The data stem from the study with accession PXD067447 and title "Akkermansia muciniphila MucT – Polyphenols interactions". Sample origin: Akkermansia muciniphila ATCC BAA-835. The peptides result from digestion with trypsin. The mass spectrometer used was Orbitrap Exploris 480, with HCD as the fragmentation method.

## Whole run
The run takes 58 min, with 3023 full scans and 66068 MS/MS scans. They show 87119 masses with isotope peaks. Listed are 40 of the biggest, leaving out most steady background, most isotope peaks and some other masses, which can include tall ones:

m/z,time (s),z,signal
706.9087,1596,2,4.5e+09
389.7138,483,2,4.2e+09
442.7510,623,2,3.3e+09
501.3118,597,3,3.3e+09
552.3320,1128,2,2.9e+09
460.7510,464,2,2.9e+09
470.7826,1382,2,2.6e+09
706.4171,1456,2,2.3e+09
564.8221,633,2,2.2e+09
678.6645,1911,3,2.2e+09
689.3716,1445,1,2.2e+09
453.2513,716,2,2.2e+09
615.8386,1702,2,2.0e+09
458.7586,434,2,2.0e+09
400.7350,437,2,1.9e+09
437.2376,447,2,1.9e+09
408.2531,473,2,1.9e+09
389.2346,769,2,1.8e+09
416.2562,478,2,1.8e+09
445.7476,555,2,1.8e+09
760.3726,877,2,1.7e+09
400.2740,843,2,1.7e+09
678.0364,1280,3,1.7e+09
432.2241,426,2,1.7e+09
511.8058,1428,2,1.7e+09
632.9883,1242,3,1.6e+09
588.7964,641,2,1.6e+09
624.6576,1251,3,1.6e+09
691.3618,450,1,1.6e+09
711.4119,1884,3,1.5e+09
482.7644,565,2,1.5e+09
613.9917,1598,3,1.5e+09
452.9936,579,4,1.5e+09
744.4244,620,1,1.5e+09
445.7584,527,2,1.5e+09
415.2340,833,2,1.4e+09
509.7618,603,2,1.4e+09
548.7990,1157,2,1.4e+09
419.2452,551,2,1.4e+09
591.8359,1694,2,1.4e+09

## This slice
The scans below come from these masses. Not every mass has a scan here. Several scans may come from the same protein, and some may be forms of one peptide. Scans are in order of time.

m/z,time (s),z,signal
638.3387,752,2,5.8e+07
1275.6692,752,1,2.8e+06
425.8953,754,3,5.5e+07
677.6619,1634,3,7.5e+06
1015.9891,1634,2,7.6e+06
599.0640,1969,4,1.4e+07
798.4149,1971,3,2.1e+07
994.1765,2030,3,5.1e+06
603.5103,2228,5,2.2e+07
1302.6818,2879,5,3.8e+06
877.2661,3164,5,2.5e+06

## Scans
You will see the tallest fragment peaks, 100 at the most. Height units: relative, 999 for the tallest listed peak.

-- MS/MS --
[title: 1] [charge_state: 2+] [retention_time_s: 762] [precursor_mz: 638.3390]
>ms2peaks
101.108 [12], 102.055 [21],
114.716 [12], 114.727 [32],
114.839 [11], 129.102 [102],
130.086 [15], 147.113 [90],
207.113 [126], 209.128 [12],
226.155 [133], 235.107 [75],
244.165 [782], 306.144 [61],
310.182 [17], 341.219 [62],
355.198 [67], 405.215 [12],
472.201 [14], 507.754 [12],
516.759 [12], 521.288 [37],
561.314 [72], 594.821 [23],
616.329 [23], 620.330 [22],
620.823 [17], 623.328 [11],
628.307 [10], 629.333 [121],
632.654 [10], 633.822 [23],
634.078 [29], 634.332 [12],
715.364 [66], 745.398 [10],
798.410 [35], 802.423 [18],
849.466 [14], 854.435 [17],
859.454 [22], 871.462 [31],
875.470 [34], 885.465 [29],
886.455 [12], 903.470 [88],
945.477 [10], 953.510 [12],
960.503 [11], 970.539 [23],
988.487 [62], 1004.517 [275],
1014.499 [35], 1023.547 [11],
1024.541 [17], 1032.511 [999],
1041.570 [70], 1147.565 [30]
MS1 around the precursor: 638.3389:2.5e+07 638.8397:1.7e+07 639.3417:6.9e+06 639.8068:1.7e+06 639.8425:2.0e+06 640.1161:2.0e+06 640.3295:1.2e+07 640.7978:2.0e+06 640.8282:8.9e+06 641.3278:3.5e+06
Proposed sequence: SFAVRPSGTEPK
Estimated confidence: confident
Other candidates: -
Protein: Phosphoglucomutase/phosphomannomutase alpha/beta/alpha domain I (Amuc_0155, B2ULV5)
Annotation: 1032.511 = b10, 244.165 = y2, 1004.517 = a10, 226.155 = y2-H2O, 207.113 = a2, 629.333 = p-H2O++, 129.102 = y1-H2O, 147.113 = y1, 903.470 = b9, 235.107 = b2, 561.314 = b5, 1041.570 = y10, 355.198 = y3-H2O, 715.364 = y7, 306.144 = b3, 521.288 = y10++, 1014.499 = b10-H2O, 875.470 = a9, 871.462 = y8, 885.465 = b9-H2O, 594.821 = y11++, 970.539 = y9, 102.055 = imm E, 802.423 = b8, 854.435 = y8-NH3, 1024.541 = y10-NH3, 130.086 = y1-NH3, 472.201 = internal PSGTE, 405.215 = b4, 101.108 = imm K, 953.510 = y9-NH3, 516.759 = b10++, 507.754 = b10-H2O++, 745.398 = b7

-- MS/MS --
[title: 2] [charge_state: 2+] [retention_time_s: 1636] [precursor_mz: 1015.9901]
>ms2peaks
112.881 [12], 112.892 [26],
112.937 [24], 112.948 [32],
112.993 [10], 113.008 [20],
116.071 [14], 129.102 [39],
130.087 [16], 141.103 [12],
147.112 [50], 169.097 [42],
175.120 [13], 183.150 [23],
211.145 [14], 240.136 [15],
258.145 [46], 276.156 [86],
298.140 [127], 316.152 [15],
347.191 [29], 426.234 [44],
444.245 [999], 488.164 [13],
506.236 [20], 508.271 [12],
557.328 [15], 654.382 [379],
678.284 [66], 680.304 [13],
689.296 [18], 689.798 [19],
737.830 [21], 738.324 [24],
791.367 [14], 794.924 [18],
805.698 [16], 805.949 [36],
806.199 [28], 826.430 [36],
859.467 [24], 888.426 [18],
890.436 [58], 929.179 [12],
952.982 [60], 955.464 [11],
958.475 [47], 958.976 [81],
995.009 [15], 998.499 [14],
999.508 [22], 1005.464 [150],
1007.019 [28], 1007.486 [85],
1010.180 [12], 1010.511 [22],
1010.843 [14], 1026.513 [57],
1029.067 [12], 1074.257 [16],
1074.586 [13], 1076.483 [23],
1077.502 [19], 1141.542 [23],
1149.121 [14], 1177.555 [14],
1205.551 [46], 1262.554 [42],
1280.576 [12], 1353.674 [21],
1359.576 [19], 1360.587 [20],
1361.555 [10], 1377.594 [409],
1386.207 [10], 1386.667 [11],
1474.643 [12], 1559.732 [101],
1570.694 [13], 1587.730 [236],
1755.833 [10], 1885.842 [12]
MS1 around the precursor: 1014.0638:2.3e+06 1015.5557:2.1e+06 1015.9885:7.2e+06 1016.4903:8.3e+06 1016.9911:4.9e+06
Proposed sequence: DFSRGDLVDAEGDPIPAEK
Estimated confidence: confident
Other candidates: -
Protein: Phosphoglucomutase/phosphomannomutase alpha/beta/alpha domain I (Amuc_0155, B2ULV5)
Annotation: 444.245 = y4, 1377.594 = b13, 654.382 = y6, 1587.730 = b15, 1005.464 = b9, 298.140 = internal PAE, 1559.732 = a15, 276.156 = y2, 1007.486 = p-NH3++, 958.976 = y18++ isotope, 678.284 = b6, 890.436 = b8, 1026.513 = y10, 147.112 = y1, 958.475 = y18++, 258.145 = y2-H2O, 1205.551 = b11, 426.234 = y4-H2O, 1262.554 = b12, 169.097 = internal PA, 129.102 = y1-H2O, 826.430 = y8, 347.191 = y3, 183.150 = internal PI-CO, 1141.542 = y11, 737.830 = b14++, 1353.674 = y13, 1360.587 = b13-H2O isotope, 506.236 = b4, 689.798 = b13++ isotope, 1359.576 = b13-H2O, 689.296 = b13++, 130.087 = y1-NH3, 557.328 = y5, 791.367 = b7, 1177.555 = a11, 211.145 = internal PI, 680.304 = b13-H2O++, 1570.694 = b15-NH3, 1474.643 = b14, 141.103 = internal PA-CO, 955.464 = y9, 1755.833 = b17

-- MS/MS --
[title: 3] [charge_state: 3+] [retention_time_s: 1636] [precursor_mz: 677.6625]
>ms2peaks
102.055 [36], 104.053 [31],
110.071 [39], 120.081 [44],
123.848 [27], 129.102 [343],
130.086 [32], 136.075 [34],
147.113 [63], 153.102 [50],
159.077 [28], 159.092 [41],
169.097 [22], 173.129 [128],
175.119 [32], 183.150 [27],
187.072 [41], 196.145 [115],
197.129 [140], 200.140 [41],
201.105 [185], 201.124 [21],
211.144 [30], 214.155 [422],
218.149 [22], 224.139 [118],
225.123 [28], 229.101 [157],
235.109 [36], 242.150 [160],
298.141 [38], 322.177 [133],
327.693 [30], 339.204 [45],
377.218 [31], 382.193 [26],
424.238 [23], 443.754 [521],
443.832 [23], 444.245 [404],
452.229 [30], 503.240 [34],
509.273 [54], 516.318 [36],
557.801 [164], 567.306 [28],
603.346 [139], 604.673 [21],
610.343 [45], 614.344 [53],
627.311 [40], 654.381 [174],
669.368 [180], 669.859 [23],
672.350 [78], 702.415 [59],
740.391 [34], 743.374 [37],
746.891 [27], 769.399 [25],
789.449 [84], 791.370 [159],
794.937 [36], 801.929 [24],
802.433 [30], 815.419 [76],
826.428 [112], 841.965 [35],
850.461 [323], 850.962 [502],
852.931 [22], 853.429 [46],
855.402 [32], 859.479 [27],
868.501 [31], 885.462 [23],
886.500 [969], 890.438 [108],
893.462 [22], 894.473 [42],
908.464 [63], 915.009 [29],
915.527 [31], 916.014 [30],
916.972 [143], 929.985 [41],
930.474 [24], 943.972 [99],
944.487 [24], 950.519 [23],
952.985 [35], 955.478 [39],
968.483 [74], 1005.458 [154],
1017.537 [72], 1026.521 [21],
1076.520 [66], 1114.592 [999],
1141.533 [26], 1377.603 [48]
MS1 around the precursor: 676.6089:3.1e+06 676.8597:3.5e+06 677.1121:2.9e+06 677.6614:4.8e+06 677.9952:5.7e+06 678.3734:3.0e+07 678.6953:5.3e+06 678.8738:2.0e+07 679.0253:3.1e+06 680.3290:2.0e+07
Same neutral mass as scan 2, at another charge and at about the same time. Recurring here: that scan's b13, y1, y4, y6, y8, y9, y10 and y11.
Proposed sequence: DFSRGDLVDAEGDPIPAEK
Estimated confidence: fairly confident
Other candidates: -
Protein: Phosphoglucomutase/phosphomannomutase alpha/beta/alpha domain I (Amuc_0155, B2ULV5)
Annotation: 444.245 = y4, 129.102 = y1-H2O, 654.381 = y6, 791.370 = b7, 1005.458 = b9, 826.428 = y8, 890.438 = b8, 1076.520 = b10, 147.113 = y1, 1377.603 = b13, 120.081 = imm F, 955.478 = y9, 102.055 = imm E, 235.109 = a2, 503.240 = b9++, 130.086 = y1-NH3, 327.693 = y6++, 1141.533 = y11, 769.399 = y7, 1026.521 = y10
Likely interfering peptide: QLPMPSVSGAQIK/2 at m/z 678.37, with 242.150 = b2, 339.204 = b3, 516.318 = y5, 603.346 = y6, 702.415 = y7, 789.449 = y8, 886.500 = y9, 968.483 = b10, 1017.537 = y10, 1114.592 = y11

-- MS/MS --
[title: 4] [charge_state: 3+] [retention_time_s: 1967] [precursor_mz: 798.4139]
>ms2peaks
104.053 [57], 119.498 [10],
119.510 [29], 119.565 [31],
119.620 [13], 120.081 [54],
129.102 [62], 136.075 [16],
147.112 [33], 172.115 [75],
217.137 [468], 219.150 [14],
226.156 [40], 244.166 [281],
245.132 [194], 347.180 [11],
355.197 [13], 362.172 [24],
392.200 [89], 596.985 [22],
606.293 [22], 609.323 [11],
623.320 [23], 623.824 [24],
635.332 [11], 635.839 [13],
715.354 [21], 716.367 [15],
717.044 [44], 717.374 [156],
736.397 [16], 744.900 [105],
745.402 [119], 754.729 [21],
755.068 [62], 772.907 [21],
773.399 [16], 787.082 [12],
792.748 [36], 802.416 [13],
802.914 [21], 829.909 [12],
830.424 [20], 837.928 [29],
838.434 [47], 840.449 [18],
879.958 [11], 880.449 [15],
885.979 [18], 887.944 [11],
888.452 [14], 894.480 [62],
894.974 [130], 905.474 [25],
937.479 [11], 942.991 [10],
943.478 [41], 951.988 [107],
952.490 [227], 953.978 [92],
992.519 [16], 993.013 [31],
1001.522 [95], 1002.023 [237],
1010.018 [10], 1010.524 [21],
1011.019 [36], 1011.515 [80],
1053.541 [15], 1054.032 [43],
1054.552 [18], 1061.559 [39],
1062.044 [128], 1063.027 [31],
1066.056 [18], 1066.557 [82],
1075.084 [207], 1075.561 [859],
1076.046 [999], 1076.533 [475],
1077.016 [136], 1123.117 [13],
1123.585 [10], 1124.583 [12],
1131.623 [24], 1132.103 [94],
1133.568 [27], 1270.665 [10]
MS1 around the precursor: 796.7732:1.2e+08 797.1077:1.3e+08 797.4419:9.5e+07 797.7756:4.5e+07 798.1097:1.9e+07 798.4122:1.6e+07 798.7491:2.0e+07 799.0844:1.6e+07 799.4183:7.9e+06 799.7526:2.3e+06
Relative to scan 1, this peptide measures about 1117.56 Da heavier. Shared peaks include scan 1's y1, y2 and y7.
Proposed sequence: MIFVDLADGRSFAVRPSGTEPK
Estimated confidence: confident
Other candidates: -
Protein: Phosphoglucomutase/phosphomannomutase alpha/beta/alpha domain I (Amuc_0155, B2ULV5)
Annotation: 217.137 = a2, 244.166 = y2, 1002.023 = b19-H2O++, 952.490 = y18++ isotope, 245.132 = b2, 894.974 = y17++ isotope, 745.402 = y14++ isotope, 951.988 = y18++, 744.900 = y14++, 1001.522 = y19++, 392.200 = b3, 1066.557 = y20-NH3++, 1011.515 = b19++ isotope, 129.102 = y1-H2O, 894.480 = y17++, 104.053 = imm M, 120.081 = imm F, 838.434 = y16++ isotope, 717.044 = y20+++, 943.478 = y18-NH3++, 226.156 = y2-H2O, 792.748 = p-NH3+++, 1011.019 = b19++, 147.112 = y1, 993.013 = y19-NH3++, 837.928 = y16++, 362.172 = internal FVD, 606.293 = b5, 715.354 = y7, 754.729 = y21+++, 802.914 = y15++ isotope, 1066.056 = y20-H2O++, 736.397 = y14-NH3++, 992.519 = y19-H2O++, 355.197 = y3-H2O, 802.416 = y15++, 879.958 = b16-NH3++, 942.991 = y18-H2O++

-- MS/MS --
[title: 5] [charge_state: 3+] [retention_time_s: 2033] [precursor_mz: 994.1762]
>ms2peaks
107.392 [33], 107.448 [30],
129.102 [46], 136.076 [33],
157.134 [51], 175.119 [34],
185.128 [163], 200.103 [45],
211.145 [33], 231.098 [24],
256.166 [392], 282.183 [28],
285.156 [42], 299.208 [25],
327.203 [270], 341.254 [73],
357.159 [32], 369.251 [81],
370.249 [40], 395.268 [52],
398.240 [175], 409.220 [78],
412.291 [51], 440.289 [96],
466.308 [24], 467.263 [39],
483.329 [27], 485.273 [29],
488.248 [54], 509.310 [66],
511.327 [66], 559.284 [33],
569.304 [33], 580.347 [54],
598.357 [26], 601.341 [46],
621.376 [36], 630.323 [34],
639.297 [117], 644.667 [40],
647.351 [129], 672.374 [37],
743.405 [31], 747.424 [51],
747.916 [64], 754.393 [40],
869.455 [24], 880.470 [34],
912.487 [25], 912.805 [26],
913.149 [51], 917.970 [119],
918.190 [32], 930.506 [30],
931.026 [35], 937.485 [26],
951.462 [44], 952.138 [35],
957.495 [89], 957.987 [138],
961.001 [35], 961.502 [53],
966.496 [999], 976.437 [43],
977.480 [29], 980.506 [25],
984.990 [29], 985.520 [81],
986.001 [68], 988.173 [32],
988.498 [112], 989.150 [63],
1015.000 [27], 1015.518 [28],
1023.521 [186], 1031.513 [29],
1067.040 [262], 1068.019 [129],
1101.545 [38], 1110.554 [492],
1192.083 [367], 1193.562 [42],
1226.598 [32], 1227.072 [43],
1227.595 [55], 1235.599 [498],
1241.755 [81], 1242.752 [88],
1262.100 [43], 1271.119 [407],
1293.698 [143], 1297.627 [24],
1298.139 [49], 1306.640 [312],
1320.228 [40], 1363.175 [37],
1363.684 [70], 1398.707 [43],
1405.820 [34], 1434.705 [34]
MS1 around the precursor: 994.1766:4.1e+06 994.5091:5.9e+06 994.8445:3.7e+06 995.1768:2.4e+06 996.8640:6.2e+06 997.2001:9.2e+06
Proposed sequence: IAALAASYSSNPPTEVDGVTVSGIRDFSR
Estimated confidence: confident
Other candidates: -
Protein: Phosphoglucomutase/phosphomannomutase alpha/beta/alpha domain I (Amuc_0155, B2ULV5)
Annotation: 966.496 = y18++, 1235.599 = y23++, 1110.554 = y21++, 1271.119 = y24++, 256.166 = b3, 1192.083 = y22++, 1306.640 = y25++, 327.203 = internal AALA, 1067.040 = y20++, 1023.521 = y19++, 185.128 = b2, 1293.698 = y12, 957.987 = y18-NH3++, 647.351 = y12++, 917.970 = y17++, 639.297 = internal PPTEVD, 988.498 = p-NH3+++, 440.289 = b5, 957.495 = y18-H2O++, 369.251 = b4, 409.220 = y3, 341.254 = a4, 1363.684 = y26++ isotope, 511.327 = b6, 580.347 = b7-H2O, 157.134 = a2, 412.291 = a5, 1298.139 = y25-NH3++, 1262.100 = y24-H2O++, 1398.707 = y27++, 1227.072 = y23-NH3++, 754.393 = y14++, 1101.545 = y21-H2O++, 1363.175 = y26++, 175.119 = y1, 136.076 = imm Y, 569.304 = y10++, 988.173 = p-H2O+++, 1226.598 = b13-NH3, 743.405 = b8-H2O, 1031.513 = b11-H2O, 483.329 = a6, 1015.000 = y19-NH3++, 598.357 = b7, 937.485 = y8, 231.098 = internal TE, 869.455 = y16++, 1297.627 = y25-H2O++

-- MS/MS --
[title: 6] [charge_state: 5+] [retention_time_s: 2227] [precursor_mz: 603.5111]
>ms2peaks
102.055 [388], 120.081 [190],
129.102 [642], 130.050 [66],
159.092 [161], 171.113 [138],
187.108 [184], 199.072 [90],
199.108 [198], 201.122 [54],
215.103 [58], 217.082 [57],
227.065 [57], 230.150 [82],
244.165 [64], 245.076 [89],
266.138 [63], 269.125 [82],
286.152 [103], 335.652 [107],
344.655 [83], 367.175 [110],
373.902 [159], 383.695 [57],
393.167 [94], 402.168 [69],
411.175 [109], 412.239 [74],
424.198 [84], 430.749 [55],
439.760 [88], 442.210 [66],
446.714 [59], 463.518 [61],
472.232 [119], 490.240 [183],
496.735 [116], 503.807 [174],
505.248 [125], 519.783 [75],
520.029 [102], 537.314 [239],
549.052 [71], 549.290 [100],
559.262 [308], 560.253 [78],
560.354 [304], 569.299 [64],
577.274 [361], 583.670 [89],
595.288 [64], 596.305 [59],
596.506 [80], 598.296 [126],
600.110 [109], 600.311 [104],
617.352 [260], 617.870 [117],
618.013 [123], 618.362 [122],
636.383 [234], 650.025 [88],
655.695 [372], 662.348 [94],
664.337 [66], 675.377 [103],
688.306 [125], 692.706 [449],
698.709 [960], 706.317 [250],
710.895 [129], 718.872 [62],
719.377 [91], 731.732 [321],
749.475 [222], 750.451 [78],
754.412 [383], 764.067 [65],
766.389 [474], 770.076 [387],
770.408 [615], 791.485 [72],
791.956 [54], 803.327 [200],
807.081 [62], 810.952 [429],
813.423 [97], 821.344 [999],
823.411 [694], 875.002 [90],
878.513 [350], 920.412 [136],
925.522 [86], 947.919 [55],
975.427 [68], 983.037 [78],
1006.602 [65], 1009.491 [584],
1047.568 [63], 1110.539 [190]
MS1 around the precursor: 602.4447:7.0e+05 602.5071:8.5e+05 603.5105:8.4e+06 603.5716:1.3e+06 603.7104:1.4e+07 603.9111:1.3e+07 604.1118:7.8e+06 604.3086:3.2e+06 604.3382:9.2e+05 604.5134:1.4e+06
Proposed sequence: no peptide assigned

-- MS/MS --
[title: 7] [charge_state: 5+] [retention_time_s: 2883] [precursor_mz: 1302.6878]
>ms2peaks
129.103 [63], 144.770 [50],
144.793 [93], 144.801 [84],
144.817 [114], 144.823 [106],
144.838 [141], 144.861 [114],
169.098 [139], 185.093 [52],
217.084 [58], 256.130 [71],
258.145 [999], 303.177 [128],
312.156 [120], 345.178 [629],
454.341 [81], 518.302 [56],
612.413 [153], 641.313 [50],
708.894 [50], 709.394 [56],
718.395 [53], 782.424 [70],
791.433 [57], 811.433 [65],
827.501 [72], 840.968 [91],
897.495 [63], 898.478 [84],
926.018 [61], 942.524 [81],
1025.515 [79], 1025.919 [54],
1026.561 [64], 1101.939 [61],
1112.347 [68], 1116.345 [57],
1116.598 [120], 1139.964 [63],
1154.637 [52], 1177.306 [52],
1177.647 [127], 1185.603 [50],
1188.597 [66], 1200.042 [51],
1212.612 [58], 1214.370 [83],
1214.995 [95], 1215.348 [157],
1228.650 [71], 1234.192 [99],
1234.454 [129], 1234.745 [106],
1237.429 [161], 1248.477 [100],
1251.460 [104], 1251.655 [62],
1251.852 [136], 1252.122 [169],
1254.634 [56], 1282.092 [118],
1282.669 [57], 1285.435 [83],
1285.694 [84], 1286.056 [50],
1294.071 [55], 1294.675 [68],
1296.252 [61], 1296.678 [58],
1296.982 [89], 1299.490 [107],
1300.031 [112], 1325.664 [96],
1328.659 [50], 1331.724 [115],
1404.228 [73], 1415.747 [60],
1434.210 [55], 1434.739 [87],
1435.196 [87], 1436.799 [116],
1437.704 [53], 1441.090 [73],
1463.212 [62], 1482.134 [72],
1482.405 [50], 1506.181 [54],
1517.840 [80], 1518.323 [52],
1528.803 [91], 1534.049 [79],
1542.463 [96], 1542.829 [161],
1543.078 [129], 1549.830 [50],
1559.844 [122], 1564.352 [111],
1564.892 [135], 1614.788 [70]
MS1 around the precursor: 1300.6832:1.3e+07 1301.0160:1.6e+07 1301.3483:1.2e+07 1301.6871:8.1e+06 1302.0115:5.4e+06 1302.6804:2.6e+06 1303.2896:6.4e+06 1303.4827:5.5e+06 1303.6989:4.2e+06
Proposed sequence: no reliable match

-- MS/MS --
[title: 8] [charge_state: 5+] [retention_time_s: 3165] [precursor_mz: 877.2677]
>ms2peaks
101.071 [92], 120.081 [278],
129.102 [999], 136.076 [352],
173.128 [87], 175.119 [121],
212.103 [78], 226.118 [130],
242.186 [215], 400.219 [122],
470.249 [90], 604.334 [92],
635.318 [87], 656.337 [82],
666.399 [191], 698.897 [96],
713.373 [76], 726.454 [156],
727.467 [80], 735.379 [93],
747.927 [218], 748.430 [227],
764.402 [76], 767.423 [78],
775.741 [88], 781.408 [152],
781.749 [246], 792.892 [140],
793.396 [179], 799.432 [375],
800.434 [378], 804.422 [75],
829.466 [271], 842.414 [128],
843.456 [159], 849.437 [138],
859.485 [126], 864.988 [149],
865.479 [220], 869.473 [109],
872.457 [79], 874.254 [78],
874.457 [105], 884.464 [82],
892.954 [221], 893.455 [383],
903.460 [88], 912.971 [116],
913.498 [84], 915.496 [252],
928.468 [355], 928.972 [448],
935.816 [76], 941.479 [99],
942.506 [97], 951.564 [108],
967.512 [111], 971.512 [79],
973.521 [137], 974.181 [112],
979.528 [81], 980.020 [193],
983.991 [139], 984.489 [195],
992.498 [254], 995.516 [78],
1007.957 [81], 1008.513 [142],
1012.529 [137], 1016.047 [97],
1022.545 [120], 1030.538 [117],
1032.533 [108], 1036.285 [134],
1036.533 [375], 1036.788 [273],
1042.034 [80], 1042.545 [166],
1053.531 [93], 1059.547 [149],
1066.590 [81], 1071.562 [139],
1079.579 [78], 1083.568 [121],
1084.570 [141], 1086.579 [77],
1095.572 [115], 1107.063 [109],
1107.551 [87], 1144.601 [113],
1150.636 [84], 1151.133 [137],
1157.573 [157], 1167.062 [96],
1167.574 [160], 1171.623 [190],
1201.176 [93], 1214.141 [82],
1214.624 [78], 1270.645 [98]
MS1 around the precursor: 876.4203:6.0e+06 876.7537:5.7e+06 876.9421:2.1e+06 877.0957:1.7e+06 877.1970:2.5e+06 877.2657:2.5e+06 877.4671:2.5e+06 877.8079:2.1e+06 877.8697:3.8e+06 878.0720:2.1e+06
Proposed sequence: IKYYLFGHGKPGAPVKEALTEVQASLDSLWAAVEKDAHSR
Estimated confidence: fairly confident
Other candidates: -
Protein: Phosphoglucomutase/phosphomannomutase alpha/beta/alpha domain I (Amuc_0155, B2ULV5)
Annotation: 928.972 = y17++ isotope, 893.455 = y16++ isotope, 800.434 = b22+++, 928.468 = y17++, 136.076 = imm Y, 120.081 = imm F, 992.498 = y18++, 892.954 = y16++, 242.186 = b2, 984.489 = y18-NH3++ isotope, 793.396 = y14++ isotope, 1042.545 = y19++ isotope, 1084.570 = y10 isotope, 792.892 = y14++, 983.991 = y18-NH3++, 849.437 = y15++, 1151.133 = b21++ isotope, 1012.529 = y9, 226.118 = internal PGA, 842.414 = y7, 400.219 = internal QASL, 175.119 = y1, 1083.568 = y10, 1022.545 = b8, 941.479 = y8, 735.379 = y13++, 101.071 = imm Q, 604.334 = b10++, 470.249 = y4, 635.318 = y11++, 1150.636 = b21++, 1042.034 = y19++, 767.423 = b21+++, 1079.579 = b9, 713.373 = y6

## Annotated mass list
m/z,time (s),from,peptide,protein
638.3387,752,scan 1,SFAVRPSGTEPK,Phosphoglucomutase/phosphomannomutase alpha/beta/alpha domain I (B2ULV5)
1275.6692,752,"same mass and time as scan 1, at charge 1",SFAVRPSGTEPK,Phosphoglucomutase/phosphomannomutase alpha/beta/alpha domain I (B2ULV5)
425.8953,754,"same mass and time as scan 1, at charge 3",SFAVRPSGTEPK,Phosphoglucomutase/phosphomannomutase alpha/beta/alpha domain I (B2ULV5)
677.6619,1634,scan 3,DFSRGDLVDAEGDPIPAEK,Phosphoglucomutase/phosphomannomutase alpha/beta/alpha domain I (B2ULV5)
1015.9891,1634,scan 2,DFSRGDLVDAEGDPIPAEK,Phosphoglucomutase/phosphomannomutase alpha/beta/alpha domain I (B2ULV5)
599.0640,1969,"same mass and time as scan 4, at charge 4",MIFVDLADGRSFAVRPSGTEPK,Phosphoglucomutase/phosphomannomutase alpha/beta/alpha domain I (B2ULV5)
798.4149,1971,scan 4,MIFVDLADGRSFAVRPSGTEPK,Phosphoglucomutase/phosphomannomutase alpha/beta/alpha domain I (B2ULV5)
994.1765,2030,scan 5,IAALAASYSSNPPTEVDGVTVSGIRDFSR,Phosphoglucomutase/phosphomannomutase alpha/beta/alpha domain I (B2ULV5)
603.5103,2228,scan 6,not assigned,-
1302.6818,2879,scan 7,not assigned,-
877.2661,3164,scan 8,IKYYLFGHGKPGAPVKEALTEVQASLDSLWAAVEKDAHSR,Phosphoglucomutase/phosphomannomutase alpha/beta/alpha domain I (B2ULV5)

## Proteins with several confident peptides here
- Scans 1, 2, 3, 4, 5 and 8: 5 peptides of Phosphoglucomutase/phosphomannomutase alpha/beta/alpha domain I (Amuc_0155, B2ULV5). These scans cover residues 545-650 of its 651 residues.